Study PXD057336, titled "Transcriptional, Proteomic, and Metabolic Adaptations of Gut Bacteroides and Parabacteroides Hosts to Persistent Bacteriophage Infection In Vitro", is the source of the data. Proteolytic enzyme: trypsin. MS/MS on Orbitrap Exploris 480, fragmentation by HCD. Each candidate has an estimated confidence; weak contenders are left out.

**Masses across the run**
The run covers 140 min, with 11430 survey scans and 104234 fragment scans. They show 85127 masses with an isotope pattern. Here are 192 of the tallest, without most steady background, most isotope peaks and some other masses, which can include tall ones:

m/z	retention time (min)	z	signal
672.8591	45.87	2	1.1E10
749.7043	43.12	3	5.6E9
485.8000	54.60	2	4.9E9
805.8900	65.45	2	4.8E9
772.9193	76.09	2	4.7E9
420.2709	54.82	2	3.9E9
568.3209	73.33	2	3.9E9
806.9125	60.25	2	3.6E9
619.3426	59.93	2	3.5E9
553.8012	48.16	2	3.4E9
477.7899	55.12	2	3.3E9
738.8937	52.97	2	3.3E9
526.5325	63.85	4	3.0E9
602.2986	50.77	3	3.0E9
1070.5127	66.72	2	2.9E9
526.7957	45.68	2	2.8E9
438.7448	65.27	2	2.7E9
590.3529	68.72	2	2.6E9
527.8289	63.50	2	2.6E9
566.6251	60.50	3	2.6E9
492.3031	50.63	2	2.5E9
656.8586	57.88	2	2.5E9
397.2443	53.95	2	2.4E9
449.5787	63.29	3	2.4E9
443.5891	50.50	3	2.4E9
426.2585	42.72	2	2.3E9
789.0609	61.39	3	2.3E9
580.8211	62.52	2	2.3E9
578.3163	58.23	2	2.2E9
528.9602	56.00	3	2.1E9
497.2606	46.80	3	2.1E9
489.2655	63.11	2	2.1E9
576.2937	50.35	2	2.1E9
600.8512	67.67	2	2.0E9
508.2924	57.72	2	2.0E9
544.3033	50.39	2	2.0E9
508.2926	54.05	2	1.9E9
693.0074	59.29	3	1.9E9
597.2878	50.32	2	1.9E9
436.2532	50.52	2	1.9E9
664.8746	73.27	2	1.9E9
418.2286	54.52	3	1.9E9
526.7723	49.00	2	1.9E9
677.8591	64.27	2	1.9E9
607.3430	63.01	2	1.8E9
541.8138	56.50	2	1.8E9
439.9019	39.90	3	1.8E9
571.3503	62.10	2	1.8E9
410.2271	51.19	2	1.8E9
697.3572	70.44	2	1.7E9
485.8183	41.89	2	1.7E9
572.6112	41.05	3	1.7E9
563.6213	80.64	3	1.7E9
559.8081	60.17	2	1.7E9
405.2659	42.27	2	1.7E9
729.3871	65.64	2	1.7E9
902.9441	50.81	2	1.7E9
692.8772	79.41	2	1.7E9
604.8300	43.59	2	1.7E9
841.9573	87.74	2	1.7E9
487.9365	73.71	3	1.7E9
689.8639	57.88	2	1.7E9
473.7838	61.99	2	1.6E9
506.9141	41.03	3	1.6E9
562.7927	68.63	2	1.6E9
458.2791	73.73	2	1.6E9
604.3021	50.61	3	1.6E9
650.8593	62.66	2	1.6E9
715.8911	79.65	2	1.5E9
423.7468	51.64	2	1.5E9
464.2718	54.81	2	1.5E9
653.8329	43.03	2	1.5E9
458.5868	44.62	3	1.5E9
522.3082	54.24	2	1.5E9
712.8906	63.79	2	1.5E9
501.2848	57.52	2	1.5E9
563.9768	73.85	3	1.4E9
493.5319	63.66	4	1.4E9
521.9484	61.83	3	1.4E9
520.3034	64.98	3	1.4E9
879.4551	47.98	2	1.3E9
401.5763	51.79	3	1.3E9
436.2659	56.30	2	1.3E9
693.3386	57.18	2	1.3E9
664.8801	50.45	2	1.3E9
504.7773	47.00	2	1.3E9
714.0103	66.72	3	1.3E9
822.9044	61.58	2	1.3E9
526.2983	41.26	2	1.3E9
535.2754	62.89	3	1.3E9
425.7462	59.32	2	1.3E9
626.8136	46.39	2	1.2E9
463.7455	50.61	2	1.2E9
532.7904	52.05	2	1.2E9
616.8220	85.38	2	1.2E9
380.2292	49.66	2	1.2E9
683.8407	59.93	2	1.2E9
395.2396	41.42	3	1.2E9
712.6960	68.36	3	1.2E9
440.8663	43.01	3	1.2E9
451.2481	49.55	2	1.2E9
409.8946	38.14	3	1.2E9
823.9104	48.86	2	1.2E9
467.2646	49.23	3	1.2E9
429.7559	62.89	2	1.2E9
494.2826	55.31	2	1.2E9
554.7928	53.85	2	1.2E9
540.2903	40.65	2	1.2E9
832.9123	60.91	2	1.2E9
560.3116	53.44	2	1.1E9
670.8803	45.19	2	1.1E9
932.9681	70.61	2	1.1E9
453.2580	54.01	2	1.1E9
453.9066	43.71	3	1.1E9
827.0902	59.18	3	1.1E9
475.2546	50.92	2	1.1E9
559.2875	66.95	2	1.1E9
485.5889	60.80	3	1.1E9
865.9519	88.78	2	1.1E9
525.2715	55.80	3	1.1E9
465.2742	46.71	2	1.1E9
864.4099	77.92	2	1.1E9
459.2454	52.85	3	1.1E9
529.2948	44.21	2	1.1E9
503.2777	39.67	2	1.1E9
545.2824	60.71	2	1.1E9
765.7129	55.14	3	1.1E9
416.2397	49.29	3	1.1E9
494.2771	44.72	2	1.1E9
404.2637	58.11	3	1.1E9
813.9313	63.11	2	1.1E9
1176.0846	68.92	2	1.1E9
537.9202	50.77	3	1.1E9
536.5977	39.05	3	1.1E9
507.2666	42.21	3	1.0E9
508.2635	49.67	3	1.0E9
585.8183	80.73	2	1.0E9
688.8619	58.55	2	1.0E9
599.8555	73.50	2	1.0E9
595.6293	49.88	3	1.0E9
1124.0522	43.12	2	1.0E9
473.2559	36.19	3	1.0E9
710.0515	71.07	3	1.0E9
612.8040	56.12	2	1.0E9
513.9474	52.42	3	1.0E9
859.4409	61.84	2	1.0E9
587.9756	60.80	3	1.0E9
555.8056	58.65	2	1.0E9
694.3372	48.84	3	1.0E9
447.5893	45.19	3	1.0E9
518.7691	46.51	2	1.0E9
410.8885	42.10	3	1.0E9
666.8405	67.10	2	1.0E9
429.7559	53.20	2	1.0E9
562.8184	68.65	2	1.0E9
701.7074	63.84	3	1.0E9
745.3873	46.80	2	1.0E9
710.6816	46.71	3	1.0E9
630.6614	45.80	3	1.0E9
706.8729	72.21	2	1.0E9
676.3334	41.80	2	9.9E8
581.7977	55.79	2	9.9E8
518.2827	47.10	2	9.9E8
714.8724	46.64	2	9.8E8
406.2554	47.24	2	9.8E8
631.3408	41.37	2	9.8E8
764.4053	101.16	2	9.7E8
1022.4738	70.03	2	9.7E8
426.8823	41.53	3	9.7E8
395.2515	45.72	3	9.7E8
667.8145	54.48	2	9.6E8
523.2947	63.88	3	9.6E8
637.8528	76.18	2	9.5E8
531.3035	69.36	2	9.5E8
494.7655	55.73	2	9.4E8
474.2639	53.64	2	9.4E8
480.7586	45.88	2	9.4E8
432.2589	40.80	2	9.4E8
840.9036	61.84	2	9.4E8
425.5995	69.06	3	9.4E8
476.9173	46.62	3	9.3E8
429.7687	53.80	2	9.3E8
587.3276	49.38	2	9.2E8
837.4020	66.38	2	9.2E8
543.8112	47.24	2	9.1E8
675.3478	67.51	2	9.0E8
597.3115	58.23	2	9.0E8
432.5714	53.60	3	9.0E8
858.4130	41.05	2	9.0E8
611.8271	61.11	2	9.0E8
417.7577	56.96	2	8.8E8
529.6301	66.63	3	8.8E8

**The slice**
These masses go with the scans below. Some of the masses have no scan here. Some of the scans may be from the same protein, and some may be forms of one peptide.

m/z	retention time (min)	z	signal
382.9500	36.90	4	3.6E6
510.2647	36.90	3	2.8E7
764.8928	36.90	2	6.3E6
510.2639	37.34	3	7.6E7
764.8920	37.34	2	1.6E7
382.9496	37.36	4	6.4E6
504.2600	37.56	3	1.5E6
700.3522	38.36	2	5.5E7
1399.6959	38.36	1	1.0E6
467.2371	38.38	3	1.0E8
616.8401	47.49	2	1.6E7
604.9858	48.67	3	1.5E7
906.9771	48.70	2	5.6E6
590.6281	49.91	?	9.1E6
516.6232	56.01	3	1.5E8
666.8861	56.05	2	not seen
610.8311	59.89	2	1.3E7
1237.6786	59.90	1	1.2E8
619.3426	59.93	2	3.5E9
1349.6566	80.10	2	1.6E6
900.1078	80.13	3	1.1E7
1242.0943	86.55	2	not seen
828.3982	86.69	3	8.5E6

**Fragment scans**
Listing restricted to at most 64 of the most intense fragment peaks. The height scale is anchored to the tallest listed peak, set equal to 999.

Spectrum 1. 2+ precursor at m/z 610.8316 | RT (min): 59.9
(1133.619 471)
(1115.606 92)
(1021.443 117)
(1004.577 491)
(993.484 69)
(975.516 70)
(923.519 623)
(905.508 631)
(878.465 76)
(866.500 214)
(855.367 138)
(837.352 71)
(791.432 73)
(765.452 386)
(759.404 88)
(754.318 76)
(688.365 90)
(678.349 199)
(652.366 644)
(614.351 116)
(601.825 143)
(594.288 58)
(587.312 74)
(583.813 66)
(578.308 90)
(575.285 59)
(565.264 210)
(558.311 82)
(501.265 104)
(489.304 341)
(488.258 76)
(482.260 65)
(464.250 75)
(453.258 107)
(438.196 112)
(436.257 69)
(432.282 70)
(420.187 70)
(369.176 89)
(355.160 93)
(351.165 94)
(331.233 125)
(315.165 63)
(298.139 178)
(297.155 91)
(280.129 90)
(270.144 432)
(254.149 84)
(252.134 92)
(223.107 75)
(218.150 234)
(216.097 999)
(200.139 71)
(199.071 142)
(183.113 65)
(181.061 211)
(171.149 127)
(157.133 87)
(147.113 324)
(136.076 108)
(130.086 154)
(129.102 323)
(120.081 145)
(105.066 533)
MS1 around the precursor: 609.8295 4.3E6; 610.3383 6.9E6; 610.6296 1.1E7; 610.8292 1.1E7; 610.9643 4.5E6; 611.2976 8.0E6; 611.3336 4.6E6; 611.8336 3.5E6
Peak annotations: y1 147.113; y2 218.150; y3 331.233; y4 432.282; y5 489.304; y6 652.366; y7 765.452; y8 866.500; y9 923.519; y11 1133.619; b2 199.071; b3 298.139; b4 355.160; y1-H2O 129.102; y1-NH3 130.086; y2-H2O 200.139; y9-H2O 905.508; y9-H2O++ 453.258; y10-H2O 1004.577; y11-H2O 1115.606; y11-H2O++ 558.311; b2-H2O 181.061; b3-H2O 280.129; b5-H2O 438.196; a3 270.144; precursor-H2O++ 601.825; internal Q(-nh3)VGT 369.176; immonium Y 136.076
Best hit: SQ(-nh3)VGTLYGTLAK
Posterior probability: 0.60
Runners-up: none found

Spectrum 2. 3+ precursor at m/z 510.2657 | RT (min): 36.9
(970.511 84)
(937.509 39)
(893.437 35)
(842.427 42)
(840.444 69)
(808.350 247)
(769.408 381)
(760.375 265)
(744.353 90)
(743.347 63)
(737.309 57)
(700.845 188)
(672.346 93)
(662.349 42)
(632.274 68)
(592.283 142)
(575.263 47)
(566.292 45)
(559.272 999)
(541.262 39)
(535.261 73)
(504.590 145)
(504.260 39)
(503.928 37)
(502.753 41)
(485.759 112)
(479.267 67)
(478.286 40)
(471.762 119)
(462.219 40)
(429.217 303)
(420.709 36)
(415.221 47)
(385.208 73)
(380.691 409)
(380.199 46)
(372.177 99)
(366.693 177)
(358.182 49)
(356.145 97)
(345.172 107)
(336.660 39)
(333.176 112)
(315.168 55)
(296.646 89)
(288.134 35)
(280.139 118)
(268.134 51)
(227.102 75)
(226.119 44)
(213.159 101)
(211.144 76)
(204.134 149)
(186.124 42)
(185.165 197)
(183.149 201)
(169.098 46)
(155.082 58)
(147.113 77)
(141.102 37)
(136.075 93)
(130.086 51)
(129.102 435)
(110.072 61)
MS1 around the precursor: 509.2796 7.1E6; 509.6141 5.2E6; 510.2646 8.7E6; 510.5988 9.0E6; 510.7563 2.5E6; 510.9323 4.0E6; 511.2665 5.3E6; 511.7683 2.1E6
Peak annotations: y1 147.113; y2 204.134; y3 333.176; y4 462.219; y5 559.272; y5++ 280.139; y7 769.408; y7++ 385.208; y8 840.444; y11++ 566.292; y14++ 700.845; b2 186.124; b5 535.261; b5++ 268.134; b6 592.283; b6++ 296.646; b7++ 345.172; b8 760.375; b8++ 380.691; b9++ 429.217; b10 970.511; b10++ 485.759; y1-H2O 129.102; y1-NH3 130.086; y3-H2O 315.168; y5-H2O 541.262; b2-NH3 169.098; b6-NH3 575.263; b6-NH3++ 288.134; b7-NH3++ 336.660; b8-NH3 743.347; b8-NH3++ 372.177; precursor-H2O+++ 504.260; precursor-NH3+++ 504.590; internal GP 155.082; internal PI-CO 183.149; internal PI 211.144; internal GPA 226.119; internal PE 227.102; internal PEE 356.145; immonium H 110.072
Best hit: KGPN(deam)HGPAPIPEEGK
Posterior probability: 0.95
Runners-up: none found

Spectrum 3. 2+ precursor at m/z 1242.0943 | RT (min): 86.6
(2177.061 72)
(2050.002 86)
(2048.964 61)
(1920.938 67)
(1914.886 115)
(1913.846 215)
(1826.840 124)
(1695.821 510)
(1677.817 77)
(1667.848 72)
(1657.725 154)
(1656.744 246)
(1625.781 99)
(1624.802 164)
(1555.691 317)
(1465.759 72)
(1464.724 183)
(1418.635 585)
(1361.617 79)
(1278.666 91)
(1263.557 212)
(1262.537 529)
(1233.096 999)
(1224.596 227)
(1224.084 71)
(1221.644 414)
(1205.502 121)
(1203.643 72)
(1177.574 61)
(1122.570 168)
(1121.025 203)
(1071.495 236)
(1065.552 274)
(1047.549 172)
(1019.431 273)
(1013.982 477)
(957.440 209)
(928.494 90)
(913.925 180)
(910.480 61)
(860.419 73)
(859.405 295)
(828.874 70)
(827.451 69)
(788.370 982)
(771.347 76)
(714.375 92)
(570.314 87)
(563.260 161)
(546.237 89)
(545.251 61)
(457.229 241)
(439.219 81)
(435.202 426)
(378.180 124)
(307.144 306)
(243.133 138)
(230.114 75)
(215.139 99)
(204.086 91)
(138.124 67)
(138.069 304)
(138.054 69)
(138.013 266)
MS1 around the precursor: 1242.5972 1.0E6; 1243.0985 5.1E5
Peak annotations: y2 307.144; y3 378.180; y4 435.202; y5 563.260; y7 788.370; y8 859.405; y9 1019.431; y10 1205.502; y11 1262.537; y12 1361.617; y13 1418.635; y14 1555.691; y15 1656.744; y15++ 828.874; y17 1826.840; y17++ 913.925; y18 1913.846; y18++ 957.440; y19++ 1013.982; y20++ 1071.495; y21++ 1121.025; y22++ 1177.574; b2 243.133; b4 457.229; b5 570.314; b7 714.375; b8 827.451; b9 928.494; b10 1065.552; b11 1122.570; b12 1221.644; b13 1278.666; b14 1464.724; b15 1624.802; b16 1695.821; b18 1920.938; b19 2048.964; b21 2177.061; y5-NH3 546.237; y7-NH3 771.347; b4-H2O 439.219; b9-H2O 910.480; b10-H2O 1047.549; b12-H2O 1203.643; b16-H2O 1677.817; a2 215.139; precursor-H2O++ 1233.096
Best hit: EIVDISGLTHGVGWC(cam)APQQGAC(cam)K
Posterior probability: 0.99
Runners-up: none found

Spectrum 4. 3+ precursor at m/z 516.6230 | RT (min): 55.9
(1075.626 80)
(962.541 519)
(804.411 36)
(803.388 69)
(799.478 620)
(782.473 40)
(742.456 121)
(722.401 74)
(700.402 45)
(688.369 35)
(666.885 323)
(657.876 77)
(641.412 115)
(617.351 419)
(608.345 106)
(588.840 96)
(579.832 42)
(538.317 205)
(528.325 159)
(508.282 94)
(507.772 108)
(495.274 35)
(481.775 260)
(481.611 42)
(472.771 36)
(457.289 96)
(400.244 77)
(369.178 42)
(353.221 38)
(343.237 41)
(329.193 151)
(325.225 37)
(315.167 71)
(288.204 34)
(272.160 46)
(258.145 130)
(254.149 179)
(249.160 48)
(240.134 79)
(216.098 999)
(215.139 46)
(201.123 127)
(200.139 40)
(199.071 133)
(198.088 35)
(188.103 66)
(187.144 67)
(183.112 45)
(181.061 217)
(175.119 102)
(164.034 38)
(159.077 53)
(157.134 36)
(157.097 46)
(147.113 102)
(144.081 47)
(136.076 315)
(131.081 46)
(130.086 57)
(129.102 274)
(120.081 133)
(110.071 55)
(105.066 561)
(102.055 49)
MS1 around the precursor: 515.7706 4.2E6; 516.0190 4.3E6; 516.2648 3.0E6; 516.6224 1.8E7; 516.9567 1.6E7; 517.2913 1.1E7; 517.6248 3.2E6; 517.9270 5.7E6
Peak annotations: y1 175.119; y3 329.193; y4 457.289; y5 528.325; y6 641.412; y7 742.456; y8 799.478; y8++ 400.244; y9 962.541; y9++ 481.775; y10 1075.626; y10++ 538.317; y11++ 588.840; y12++ 617.351; y13++ 666.885; b2 216.098; b3 315.167; y9-H2O++ 472.771; y11-H2O++ 579.832; y12-H2O++ 608.345; y13-H2O++ 657.876; y14-NH3++ 722.401; b2-H2O 198.088; b2-NH3 199.071; a2 188.103; internal VG-CO 129.102; internal GT-CO 131.081; internal VG 157.097; internal GT 159.077; internal TL-CO 187.144; internal AK 200.139; internal TL 215.139; internal VGT-H2O 240.134; internal GTL-H2O 254.149; internal VGT 258.145; internal GTL 272.160; immonium Y 136.076
Best hit: SQVGTLYGTLAKGPR
Posterior probability: 0.99
Runners-up: none found

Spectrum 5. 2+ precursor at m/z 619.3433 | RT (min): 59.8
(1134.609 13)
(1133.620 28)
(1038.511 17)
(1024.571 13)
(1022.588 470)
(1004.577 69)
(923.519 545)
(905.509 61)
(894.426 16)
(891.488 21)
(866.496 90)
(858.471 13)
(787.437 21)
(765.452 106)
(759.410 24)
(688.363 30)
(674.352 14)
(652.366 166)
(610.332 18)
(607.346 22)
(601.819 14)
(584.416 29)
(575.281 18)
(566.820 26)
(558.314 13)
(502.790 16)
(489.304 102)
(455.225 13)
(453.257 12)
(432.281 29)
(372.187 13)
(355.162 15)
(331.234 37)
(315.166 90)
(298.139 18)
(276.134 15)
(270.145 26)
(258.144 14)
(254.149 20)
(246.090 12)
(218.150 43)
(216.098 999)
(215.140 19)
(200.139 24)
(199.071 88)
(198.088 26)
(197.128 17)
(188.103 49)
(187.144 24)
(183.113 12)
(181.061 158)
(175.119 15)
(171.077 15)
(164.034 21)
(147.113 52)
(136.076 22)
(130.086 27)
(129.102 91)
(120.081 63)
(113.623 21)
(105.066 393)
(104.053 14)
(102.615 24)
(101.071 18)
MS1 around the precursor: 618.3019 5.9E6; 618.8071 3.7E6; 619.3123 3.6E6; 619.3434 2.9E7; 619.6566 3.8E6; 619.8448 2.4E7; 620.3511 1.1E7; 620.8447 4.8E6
Against scan 4, the neutral mass is about 310.18 Da lighter. The peaks in common include that scan's b2 and b3. Moved by the same mass: scan 4's y4 to 147.113 (y1 here), y5 to 218.150 (y2 here), y6 to 331.234 (y3 here), y7 to 432.281 (y4 here), y8 to 489.304 (y5 here).
Peak annotations: y1 147.113; y2 218.150; y3 331.234; y4 432.281; y5 489.304; y6 652.366; y7 765.452; y8 866.496; y9 923.519; y10 1022.588; b2 216.098; b3 315.166; b4 372.187; y1-H2O 129.102; y1-NH3 130.086; y2-H2O 200.139; y9-H2O 905.509; y9-H2O++ 453.257; y10-H2O 1004.577; y10-H2O++ 502.790; y11-NH3 1133.620; y11-H2O++ 566.820; b2-H2O 198.088; b2-NH3 199.071; b3-NH3 298.139; b4-NH3 355.162; b5-H2O 455.225; a2 188.103; precursor-H2O++ 610.332; internal TL-CO 187.144; internal TL-H2O 197.128; internal TL 215.140; internal VGT 258.144; immonium Q 101.071; immonium Y 136.076
Best hit: SQVGTLYGTLAK
Posterior probability: 0.99
Runners-up: none found

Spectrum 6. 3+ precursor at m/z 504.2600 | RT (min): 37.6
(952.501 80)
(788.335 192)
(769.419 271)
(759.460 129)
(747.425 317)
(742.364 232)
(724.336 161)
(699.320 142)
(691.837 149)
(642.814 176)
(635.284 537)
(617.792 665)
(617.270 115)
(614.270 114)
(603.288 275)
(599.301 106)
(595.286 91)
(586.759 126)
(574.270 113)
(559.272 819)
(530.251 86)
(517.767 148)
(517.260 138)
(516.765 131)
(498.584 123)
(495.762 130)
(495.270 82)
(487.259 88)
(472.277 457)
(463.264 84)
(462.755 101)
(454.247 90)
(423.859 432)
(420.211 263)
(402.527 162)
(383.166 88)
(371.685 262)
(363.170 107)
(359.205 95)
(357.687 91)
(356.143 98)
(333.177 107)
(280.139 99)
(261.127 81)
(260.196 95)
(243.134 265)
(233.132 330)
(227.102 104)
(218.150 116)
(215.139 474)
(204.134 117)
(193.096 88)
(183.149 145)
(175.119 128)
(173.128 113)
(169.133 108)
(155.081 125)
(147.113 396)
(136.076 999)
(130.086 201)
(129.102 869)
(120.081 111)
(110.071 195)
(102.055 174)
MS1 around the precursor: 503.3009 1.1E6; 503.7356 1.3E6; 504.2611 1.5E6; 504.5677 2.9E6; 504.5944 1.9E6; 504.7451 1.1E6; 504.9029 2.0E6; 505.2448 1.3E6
Compared with scan 2, the neutral mass is about 18.02 Da lighter. Shared peaks include that scan's y1, y2, y3, y5 and y5++. Moved by the same mass, divided by the ion's charge: scan 2's b6 to 574.270, b8 to 742.364, b8++ to 371.685, b9++ to 420.211, b10 to 952.501.
Peak annotations: y1 147.113; y2 204.134; y3 333.177; y5 559.272; y5++ 280.139; y14++ 691.837; b6 574.270; b8 742.364; b8++ 371.685; b9++ 420.211; b10 952.501; y1-H2O 129.102; y1-NH3 130.086; b11-NH3++ 516.765; precursor-NH3+++ 498.584; internal PEE 356.143; immonium E 102.055; immonium H 110.071
Best hit: KGPN(-nh3)HGPAPIPEEGK
Posterior probability: 0.70
Runners-up: none found

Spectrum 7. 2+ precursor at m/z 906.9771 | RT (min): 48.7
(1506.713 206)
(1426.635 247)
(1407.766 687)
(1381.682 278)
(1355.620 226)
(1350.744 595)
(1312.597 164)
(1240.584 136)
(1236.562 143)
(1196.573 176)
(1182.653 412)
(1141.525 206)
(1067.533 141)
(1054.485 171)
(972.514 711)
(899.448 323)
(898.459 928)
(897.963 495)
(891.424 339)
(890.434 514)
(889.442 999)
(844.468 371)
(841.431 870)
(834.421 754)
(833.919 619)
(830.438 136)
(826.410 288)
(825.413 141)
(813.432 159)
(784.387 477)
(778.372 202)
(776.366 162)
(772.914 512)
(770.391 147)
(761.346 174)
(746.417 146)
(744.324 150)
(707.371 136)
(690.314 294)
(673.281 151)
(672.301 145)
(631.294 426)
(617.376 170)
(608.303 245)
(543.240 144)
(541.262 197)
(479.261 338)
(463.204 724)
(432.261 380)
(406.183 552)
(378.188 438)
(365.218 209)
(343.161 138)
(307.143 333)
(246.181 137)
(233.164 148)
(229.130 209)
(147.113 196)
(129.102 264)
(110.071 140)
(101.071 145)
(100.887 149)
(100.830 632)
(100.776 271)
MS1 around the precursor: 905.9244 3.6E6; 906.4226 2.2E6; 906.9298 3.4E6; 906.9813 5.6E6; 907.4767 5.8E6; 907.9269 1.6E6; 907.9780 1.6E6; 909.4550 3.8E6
Peak annotations: y1 147.113; y2 246.181; y3 432.261; y5 617.376; y6 746.417; y8 972.514; y10 1182.653; y12 1350.744; y13 1407.766; y14++ 772.914; b4 406.183; b5 463.204; b7 631.294; b9 841.431; b11 1067.533; b12 1196.573; b14 1381.682; b15++ 784.387; b16++ 833.919; y1-H2O 129.102; b13-NH3 1236.562; b16-NH3++ 825.413; a4 378.188; a9 813.432; precursor-H2O++ 897.963; precursor-NH3++ 898.459; internal PEEGK 541.262; immonium H 110.071; b16++ isotope 834.421
Best hit: GPNHGPAPIPEEGKWVK
Posterior probability: 0.99
Runners-up: none found

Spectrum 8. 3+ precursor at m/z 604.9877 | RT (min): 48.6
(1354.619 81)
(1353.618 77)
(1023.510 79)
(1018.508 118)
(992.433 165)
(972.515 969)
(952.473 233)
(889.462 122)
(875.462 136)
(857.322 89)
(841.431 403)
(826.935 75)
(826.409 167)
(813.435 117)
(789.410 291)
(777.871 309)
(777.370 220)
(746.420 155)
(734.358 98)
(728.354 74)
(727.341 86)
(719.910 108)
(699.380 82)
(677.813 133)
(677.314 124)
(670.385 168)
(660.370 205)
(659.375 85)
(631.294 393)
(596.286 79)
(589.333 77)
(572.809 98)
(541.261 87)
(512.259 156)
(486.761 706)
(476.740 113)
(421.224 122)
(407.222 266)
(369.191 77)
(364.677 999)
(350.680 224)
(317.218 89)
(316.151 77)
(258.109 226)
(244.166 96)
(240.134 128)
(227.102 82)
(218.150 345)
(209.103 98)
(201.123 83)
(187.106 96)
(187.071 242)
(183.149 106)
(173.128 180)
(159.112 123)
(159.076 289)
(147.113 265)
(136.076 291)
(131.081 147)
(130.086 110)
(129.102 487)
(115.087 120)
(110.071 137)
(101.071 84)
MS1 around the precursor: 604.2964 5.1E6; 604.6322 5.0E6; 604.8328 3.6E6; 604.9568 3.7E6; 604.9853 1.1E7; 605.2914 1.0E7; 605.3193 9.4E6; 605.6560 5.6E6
The same neutral mass as scan 7, in a different charge state and at about the same time. Recurring here: scan 7's b7, b9, y1, y6 and y8.
Peak annotations: y1 147.113; y6 746.420; y7 875.462; y8 972.515; y8++ 486.761; b7 631.294; b7++ 316.151; b8 728.354; b8++ 364.677; b9 841.431; y1-H2O 129.102; y1-NH3 130.086; a9 813.435; internal PEEGK 541.261; internal PEEGKW 727.341; immonium H 110.071
Best hit: GPNHGPAPIPEEGKWVK
Posterior probability: 0.90
Runners-up: none found
Further peaks fit a co-eluting peptide: ASVSIDGYETETADKPK (3+), giving b2 159.076; y2 244.166; y6 659.375; y8 889.462; y9 1018.508; y12 1353.618

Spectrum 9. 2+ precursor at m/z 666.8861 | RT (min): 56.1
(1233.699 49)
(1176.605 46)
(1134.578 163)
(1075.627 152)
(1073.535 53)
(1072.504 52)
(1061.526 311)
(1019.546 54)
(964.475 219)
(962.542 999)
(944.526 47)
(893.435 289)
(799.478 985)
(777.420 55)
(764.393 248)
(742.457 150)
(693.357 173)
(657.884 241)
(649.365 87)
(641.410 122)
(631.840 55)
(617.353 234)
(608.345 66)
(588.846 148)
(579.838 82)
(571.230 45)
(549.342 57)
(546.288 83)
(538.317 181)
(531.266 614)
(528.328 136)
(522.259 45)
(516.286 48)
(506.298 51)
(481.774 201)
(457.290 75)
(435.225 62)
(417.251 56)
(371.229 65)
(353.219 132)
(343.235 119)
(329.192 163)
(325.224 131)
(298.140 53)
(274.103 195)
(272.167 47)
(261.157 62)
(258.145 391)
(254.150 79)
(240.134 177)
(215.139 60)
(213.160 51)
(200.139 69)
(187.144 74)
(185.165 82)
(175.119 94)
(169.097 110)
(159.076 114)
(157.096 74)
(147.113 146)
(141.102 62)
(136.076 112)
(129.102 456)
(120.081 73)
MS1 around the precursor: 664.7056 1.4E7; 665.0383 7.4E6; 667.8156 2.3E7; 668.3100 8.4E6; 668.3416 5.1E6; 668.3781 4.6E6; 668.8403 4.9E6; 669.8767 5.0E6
Compared with scan 4, the neutral mass is about 215.09 Da lighter. Recurring here: that scan's y7, y8, y9, y9++, y10, y10++, y11++ and y12++.
Peak annotations: y1 175.119; y3 329.192; y4 457.290; y5 528.328; y6 641.410; y7 742.457; y8 799.478; y9 962.542; y9++ 481.774; y10 1075.627; y10++ 538.317; y11++ 588.846; y12 1233.699; y12++ 617.353; b2 157.096; b3 258.145; b4 371.229; y9-H2O 944.526; y12-H2O++ 608.345; b3-H2O 240.134; b4-H2O 353.219; b5-H2O 516.286; a2 129.102; a4 343.235; precursor-H2O++ 657.884; internal GT 159.076; internal TL-CO 187.144; internal AK 200.139; internal TL 215.139; internal GTLY 435.225; immonium Y 136.076
Best hit: VGTLYGTLAKGPR
Posterior probability: 0.99
Runners-up: none found

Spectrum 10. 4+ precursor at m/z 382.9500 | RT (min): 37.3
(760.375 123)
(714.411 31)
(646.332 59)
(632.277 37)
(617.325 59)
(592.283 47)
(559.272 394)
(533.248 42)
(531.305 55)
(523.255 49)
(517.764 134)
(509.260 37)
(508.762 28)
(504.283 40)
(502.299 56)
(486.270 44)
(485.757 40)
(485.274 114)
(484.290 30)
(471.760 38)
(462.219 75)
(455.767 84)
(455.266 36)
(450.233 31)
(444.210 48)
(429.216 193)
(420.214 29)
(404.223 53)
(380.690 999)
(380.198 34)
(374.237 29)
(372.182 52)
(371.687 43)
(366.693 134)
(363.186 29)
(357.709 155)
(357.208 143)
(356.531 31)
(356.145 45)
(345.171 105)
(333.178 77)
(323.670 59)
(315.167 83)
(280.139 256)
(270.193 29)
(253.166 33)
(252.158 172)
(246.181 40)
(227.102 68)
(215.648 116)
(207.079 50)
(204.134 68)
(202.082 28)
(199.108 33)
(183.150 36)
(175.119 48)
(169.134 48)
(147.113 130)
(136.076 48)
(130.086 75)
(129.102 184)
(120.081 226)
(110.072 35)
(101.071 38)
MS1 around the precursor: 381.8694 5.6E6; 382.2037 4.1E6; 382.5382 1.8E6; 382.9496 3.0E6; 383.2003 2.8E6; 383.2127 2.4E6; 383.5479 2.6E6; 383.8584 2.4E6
Same neutral mass as scan 2, at another charge and at about the same time. The peaks in common include that scan's b9++, b10++, y1, y2, y3, y4, y5 and y5++.
Peak annotations: y1 147.113; y2 204.134; y3 333.178; y4 462.219; y5 559.272; y5++ 280.139; b6 592.283; b7++ 345.171; b8 760.375; b8++ 380.690; b9++ 429.216; b10++ 485.757; y1-H2O 129.102; y1-NH3 130.086; y3-H2O 315.167; y4-H2O 444.210; b8-H2O++ 371.687; b9-H2O++ 420.214; internal PE-CO 199.108; internal PE 227.102; internal PEE 356.145; immonium H 110.072
Best hit: KGPN(deam)HGPAPIPEEGK
Posterior probability: 0.90
Runners-up: none found

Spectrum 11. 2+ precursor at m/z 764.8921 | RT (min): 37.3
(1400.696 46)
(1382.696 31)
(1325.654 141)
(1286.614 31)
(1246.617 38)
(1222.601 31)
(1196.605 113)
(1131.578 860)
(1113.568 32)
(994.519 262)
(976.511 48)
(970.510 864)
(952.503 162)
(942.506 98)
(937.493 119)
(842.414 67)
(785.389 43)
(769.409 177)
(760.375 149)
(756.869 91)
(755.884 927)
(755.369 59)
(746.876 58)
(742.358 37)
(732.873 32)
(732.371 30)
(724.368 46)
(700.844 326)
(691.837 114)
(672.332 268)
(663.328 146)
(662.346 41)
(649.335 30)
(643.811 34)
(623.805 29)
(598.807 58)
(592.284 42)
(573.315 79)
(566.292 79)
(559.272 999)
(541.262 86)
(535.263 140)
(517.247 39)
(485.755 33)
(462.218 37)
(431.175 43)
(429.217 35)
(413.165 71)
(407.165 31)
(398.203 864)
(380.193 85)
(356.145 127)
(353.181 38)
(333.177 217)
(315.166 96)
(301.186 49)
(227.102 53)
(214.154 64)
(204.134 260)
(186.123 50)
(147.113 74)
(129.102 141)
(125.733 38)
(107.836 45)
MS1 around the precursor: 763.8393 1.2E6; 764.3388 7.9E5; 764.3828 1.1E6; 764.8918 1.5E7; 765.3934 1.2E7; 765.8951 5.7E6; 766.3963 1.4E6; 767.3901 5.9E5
The same neutral mass as scan 10, in a different charge state and at about the same time. Shared peaks include scan 10's b8, b9++, b10++, y1, y2, y3, y4 and y5.
Peak annotations: y1 147.113; y2 204.134; y3 333.177; y4 462.218; y5 559.272; y7 769.409; y9 937.493; y10 994.519; y11 1131.578; y11++ 566.292; y12 1246.617; y12++ 623.805; y13++ 672.332; y14++ 700.844; b2 186.123; b4 398.203; b5 535.263; b6 592.284; b8 760.375; b9++ 429.217; b10 970.510; b10++ 485.755; b12 1196.605; b12++ 598.807; b13 1325.654; b13++ 663.328; b14++ 691.837; y1-H2O 129.102; y3-H2O 315.166; y5-H2O 541.262; y10-H2O 976.511; y11-H2O 1113.568; b4-H2O 380.193; b5-H2O 517.247; b8-H2O 742.358; b10-H2O 952.503; precursor-H2O++ 755.884; internal PE 227.102; internal PEE 356.145; internal GPN(deam)H 407.165; internal PEEG 413.165
Best hit: KGPN(deam)HGPAPIPEEGK
Posterior probability: 0.99
Runners-up: none found

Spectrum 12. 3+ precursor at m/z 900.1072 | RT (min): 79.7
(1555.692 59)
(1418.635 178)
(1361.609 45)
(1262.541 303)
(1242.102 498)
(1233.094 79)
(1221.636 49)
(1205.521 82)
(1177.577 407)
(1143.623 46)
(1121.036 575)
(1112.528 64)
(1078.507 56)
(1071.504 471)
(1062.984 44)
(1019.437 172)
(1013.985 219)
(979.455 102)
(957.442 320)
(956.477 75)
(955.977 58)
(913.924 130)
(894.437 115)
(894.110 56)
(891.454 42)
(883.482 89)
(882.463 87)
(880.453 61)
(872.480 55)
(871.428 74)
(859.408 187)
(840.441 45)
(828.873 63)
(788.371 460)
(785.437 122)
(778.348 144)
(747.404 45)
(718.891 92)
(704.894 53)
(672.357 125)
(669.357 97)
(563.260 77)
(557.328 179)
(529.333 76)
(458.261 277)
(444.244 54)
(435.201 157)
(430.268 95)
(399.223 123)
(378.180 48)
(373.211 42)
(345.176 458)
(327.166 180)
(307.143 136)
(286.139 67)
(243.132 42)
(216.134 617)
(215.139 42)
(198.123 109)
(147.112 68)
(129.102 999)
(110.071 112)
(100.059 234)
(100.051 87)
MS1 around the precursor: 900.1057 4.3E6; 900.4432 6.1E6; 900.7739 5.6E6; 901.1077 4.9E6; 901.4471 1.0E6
Compared with scan 3, this peptide measures about 215.13 Da heavier. Shared peaks include that scan's y14, y15++, y17++, y18++, y19++, y20++, y21++ and y22++. Moved by the same mass: scan 3's b2 to 458.261 (b4 here), b4 to 672.357 (b6 here), b5 to 785.437 (b7 here), b9 to 1143.623 (b11 here).
Peak annotations: y1 147.112; y2 307.143; y3 378.180; y4 435.201; y5 563.260; y7 788.371; y8 859.408; y9 1019.437; y10 1205.521; y11 1262.541; y12 1361.609; y13 1418.635; y14 1555.692; y14++ 778.348; y15++ 828.873; y17++ 913.924; y18++ 957.442; y19++ 1013.985; y20++ 1071.504; y21++ 1121.036; y22++ 1177.577; y23++ 1242.102; b2 216.134; b3 345.176; b4 458.261; b5 557.328; b6 672.357; b7 785.437; b8 872.480; b11 1143.623; b13++ 669.357; b14++ 718.891; b15++ 747.404; b16++ 840.441; b18++ 955.977; y1-H2O 129.102; y20-NH3++ 1062.984; y21-NH3++ 1112.528; y23-H2O++ 1233.094; b2-H2O 198.123; b2-NH3++ 100.059; b3-H2O 327.166; a4 430.268; a5 529.333; precursor-H2O+++ 894.110; precursor-NH3+++ 894.437; internal LT 215.139; internal EI 243.132; immonium H 110.071; b18++ isotope 956.477
Best hit: SKEIVDISGLTHGVGWC(cam)APQQGAC(cam)K
Posterior probability: 0.99
Runners-up: none found

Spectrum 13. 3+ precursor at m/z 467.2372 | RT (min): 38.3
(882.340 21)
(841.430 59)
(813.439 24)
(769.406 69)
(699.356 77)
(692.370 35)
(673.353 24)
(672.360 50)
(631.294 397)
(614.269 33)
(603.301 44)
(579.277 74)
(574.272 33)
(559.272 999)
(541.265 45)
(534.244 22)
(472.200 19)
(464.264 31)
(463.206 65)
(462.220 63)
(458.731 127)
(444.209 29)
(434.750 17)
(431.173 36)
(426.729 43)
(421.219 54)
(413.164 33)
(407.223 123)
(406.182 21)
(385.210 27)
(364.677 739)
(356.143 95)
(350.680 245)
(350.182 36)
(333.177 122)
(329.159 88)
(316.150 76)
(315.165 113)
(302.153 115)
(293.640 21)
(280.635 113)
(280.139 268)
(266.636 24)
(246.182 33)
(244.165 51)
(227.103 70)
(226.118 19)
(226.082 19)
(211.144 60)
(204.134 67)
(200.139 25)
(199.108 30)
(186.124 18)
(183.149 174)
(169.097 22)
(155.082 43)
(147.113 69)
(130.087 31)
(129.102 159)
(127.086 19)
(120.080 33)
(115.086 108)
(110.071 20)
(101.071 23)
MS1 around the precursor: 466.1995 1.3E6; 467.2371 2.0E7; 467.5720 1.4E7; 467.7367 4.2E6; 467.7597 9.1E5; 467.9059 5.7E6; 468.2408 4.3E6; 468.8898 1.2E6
Relative to scan 7, this peptide measures about 413.25 Da lighter. Recurring here: that scan's b4, b5, b7, b9 and y1. Shifted by that mass: that scan's y6 to 333.177 (y3 here), y8 to 559.272 (y5 here), y10 to 769.406 (y7 here).
Peak annotations: y1 147.113; y2 204.134; y3 333.177; y4 462.220; y5 559.272; y5++ 280.139; y6 672.360; y7 769.406; y7++ 385.210; b2 155.082; b4 406.182; b5 463.206; b6++ 280.635; b7 631.294; b7++ 316.150; b8++ 364.677; b9 841.430; b9++ 421.219; y1-H2O 129.102; y1-NH3 130.087; y2-H2O 186.124; y3-H2O 315.165; y4-H2O 444.209; y5-H2O 541.265; b7-NH3 614.269; a2 127.086; a7 603.301; a9 813.439; internal PA 169.097; internal PI-CO 183.149; internal PE-CO 199.108; internal PI 211.144; internal GPA 226.118; internal PE 227.103; internal PEE 356.143; internal PEEG 413.164; internal PNHGPA 574.272; immonium H 110.071
Best hit: GPNHGPAPIPEEGK
Posterior probability: 0.99
Runners-up: none found

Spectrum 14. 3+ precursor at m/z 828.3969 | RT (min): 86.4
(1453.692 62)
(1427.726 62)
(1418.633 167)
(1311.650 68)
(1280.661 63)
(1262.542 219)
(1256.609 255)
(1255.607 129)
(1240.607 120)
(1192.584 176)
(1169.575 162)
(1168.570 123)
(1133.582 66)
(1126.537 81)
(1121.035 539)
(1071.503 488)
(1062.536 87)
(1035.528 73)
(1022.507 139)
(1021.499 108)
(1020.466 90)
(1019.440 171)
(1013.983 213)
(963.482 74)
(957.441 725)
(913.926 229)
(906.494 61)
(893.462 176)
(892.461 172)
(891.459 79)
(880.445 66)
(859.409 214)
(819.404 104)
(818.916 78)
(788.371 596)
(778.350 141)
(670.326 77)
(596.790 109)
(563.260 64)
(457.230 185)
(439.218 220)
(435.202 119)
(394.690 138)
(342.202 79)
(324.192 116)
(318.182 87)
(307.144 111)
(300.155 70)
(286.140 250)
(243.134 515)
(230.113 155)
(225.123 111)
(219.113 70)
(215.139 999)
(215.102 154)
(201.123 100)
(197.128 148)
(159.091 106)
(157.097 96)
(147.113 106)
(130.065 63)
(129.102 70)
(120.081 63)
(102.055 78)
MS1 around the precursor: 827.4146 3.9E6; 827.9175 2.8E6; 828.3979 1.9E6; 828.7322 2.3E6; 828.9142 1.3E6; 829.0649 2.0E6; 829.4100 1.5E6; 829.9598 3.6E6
The same neutral mass as scan 3, in a different charge state and at about the same time. Shared peaks include scan 3's y9, y11, y13, y17++, y18++, y19++, y20++ and y21++.
Peak annotations: y1 147.113; y2 307.144; y4 435.202; y5 563.260; y7 788.371; y7++ 394.690; y8 859.409; y9 1019.440; y11 1262.542; y13 1418.633; y14++ 778.350; y17++ 913.926; y18++ 957.441; y19++ 1013.983; y20++ 1071.503; y21++ 1121.035; b2 243.134; b3 342.202; b4 457.230; y1-H2O 129.102; y22-H2O++ 1168.570; b2-H2O 225.123; b3-H2O 324.192; b4-H2O 439.218; a1 102.055; a2 215.139; internal GV 157.097; internal IS 201.123; internal VD 215.102; immonium W 159.091
Best hit: EIVDISGLTHGVGWC(cam)APQQGAC(cam)K
Posterior probability: 0.99
Runners-up: none found

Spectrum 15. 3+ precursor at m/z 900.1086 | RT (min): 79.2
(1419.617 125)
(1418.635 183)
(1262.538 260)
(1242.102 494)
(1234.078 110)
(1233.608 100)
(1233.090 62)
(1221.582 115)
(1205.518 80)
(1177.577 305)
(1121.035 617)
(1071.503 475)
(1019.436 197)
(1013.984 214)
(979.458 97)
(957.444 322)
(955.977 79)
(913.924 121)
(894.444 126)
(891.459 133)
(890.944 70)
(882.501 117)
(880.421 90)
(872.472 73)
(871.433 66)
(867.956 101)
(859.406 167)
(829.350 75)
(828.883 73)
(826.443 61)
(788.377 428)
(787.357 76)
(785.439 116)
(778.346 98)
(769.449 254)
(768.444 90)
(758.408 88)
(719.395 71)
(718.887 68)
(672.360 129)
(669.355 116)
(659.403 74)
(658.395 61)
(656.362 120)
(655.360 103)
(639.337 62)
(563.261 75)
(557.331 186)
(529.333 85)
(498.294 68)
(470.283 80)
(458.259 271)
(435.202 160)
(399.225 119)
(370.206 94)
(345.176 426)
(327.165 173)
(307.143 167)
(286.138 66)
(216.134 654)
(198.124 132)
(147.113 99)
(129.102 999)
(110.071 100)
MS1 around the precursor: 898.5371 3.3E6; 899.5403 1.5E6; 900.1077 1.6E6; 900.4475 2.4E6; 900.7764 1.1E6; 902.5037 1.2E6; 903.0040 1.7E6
Same precursor as scan 12 and at about the same time. The peaks in common include scan 12's y15++, y17++, y18++, y19++, y20++, y21++, y22++ and y23++.
Peak annotations: y1 147.113; y2 307.143; y4 435.202; y5 563.261; y7 788.377; y8 859.406; y9 1019.436; y10 1205.518; y11 1262.538; y13 1418.635; y14++ 778.346; y15++ 828.883; y17++ 913.924; y18++ 957.444; y19++ 1013.984; y20++ 1071.503; y21++ 1121.035; y22++ 1177.577; y23++ 1242.102; b2 216.134; b3 345.176; b4 458.259; b5 557.331; b6 672.360; b7 785.439; b8 872.472; b13++ 669.355; b14++ 718.887; b18++ 955.977; y1-H2O 129.102; y23-H2O++ 1233.090; b2-H2O 198.124; b3-H2O 327.165; a5 529.333; precursor-NH3+++ 894.444; immonium H 110.071; b14++ isotope 719.395
Best hit: SKEIVDISGLTHGVGWC(cam)APQQGAC(cam)K
Posterior probability: 0.99
Runners-up: none found

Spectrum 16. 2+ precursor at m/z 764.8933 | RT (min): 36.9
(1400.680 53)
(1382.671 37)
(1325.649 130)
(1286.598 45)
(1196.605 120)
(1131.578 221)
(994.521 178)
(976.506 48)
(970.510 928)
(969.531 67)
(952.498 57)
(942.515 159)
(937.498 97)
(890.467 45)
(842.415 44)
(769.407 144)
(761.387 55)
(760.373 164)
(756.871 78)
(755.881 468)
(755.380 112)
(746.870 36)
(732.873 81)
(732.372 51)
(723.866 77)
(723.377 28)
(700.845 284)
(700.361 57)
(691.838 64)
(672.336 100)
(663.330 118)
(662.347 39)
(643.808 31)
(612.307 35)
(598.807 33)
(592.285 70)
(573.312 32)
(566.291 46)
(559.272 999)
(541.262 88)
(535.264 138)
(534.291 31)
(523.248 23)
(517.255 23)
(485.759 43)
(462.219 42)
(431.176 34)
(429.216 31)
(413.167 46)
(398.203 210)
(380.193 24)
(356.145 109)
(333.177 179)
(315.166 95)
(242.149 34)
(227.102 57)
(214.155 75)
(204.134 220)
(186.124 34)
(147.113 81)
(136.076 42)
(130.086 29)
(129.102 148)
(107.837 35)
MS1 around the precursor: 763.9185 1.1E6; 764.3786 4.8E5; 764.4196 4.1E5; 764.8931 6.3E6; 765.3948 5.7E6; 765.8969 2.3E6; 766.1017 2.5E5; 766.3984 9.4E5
The same neutral mass as scan 10, in a different charge state and at about the same time. The peaks in common include scan 10's b8, b9++, b10++, y1, y2, y3, y4 and y5.
Peak annotations: y1 147.113; y2 204.134; y3 333.177; y4 462.219; y5 559.272; y7 769.407; y9 937.498; y10 994.521; y11 1131.578; y11++ 566.291; y13++ 672.336; y14 1400.680; y14++ 700.845; b2 186.124; b4 398.203; b5 535.264; b6 592.285; b8 760.373; b9++ 429.216; b10 970.510; b10++ 485.759; b12 1196.605; b12++ 598.807; b13 1325.649; b13++ 663.330; b14 1382.671; b14++ 691.838; y1-H2O 129.102; y1-NH3 130.086; y3-H2O 315.166; y5-H2O 541.262; y10-H2O 976.506; b4-H2O 380.193; b5-H2O 517.255; b10-H2O 952.498; a10 942.515; precursor-H2O++ 755.881; internal PE 227.102; internal PEE 356.145; internal PEEG 413.167
Best hit: KGPN(deam)HGPAPIPEEGK
Posterior probability: 0.98
Runners-up: none found

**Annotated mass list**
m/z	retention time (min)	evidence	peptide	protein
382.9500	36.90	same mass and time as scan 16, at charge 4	KGPN(deam)HGPAPIPEEGK	NIF system FeS cluster assembly NifU N-terminal domain-containing protein (A0A139LRU6)
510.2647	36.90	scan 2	KGPN(deam)HGPAPIPEEGK	NIF system FeS cluster assembly NifU N-terminal domain-containing protein (A0A139LRU6)
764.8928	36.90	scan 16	KGPN(deam)HGPAPIPEEGK	NIF system FeS cluster assembly NifU N-terminal domain-containing protein (A0A139LRU6)
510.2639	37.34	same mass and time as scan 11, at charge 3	KGPN(deam)HGPAPIPEEGK	NIF system FeS cluster assembly NifU N-terminal domain-containing protein (A0A139LRU6)
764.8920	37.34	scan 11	KGPN(deam)HGPAPIPEEGK	NIF system FeS cluster assembly NifU N-terminal domain-containing protein (A0A139LRU6)
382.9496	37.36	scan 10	KGPN(deam)HGPAPIPEEGK	NIF system FeS cluster assembly NifU N-terminal domain-containing protein (A0A139LRU6)
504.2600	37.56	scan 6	KGPN(-nh3)HGPAPIPEEGK (uncertain)	NIF system FeS cluster assembly NifU N-terminal domain-containing protein (A0A139LRU6), if the peptide is right
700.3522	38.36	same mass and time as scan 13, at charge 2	GPNHGPAPIPEEGK	NIF system FeS cluster assembly NifU N-terminal domain-containing protein (A0A139LRU6)
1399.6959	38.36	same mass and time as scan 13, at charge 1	GPNHGPAPIPEEGK	NIF system FeS cluster assembly NifU N-terminal domain-containing protein (A0A139LRU6)
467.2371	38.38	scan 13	GPNHGPAPIPEEGK	NIF system FeS cluster assembly NifU N-terminal domain-containing protein (A0A139LRU6)
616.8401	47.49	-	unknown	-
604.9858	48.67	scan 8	GPNHGPAPIPEEGKWVK	NIF system FeS cluster assembly NifU N-terminal domain-containing protein (A0A139LRU6)
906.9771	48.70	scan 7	GPNHGPAPIPEEGKWVK	NIF system FeS cluster assembly NifU N-terminal domain-containing protein (A0A139LRU6)
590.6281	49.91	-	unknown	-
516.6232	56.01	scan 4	SQVGTLYGTLAKGPR	NIF system FeS cluster assembly NifU N-terminal domain-containing protein (A0A139LRU6)
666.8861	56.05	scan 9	VGTLYGTLAKGPR	NIF system FeS cluster assembly NifU N-terminal domain-containing protein (A0A139LRU6)
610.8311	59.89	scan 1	SQ(-nh3)VGTLYGTLAK (uncertain)	NIF system FeS cluster assembly NifU N-terminal domain-containing protein (A0A139LRU6), if the peptide is right
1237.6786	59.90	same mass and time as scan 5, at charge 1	SQVGTLYGTLAK	NIF system FeS cluster assembly NifU N-terminal domain-containing protein (A0A139LRU6)
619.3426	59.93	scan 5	SQVGTLYGTLAK	NIF system FeS cluster assembly NifU N-terminal domain-containing protein (A0A139LRU6)
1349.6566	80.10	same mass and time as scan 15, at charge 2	SKEIVDISGLTHGVGWC(cam)APQQGAC(cam)K	NIF system FeS cluster assembly NifU N-terminal domain-containing protein (A0A139LRU6)
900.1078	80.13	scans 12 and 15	SKEIVDISGLTHGVGWC(cam)APQQGAC(cam)K	NIF system FeS cluster assembly NifU N-terminal domain-containing protein (A0A139LRU6)
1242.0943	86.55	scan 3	EIVDISGLTHGVGWC(cam)APQQGAC(cam)K	NIF system FeS cluster assembly NifU N-terminal domain-containing protein (A0A139LRU6)
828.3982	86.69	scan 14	EIVDISGLTHGVGWC(cam)APQQGAC(cam)K	NIF system FeS cluster assembly NifU N-terminal domain-containing protein (A0A139LRU6)

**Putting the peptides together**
- Scans 2, 3, 4, 5, 7, 8, 9, 10, 11, 12, 13, 14, 15 and 16: 8 peptides of NIF system FeS cluster assembly NifU N-terminal domain-containing protein (HMPREF2531_00986, A0A139LRU6, Bacteroides intestinalis). These scans cover residues 15-57 and 149-163 of its 233 residues. Scans 1 and 6 may belong here too.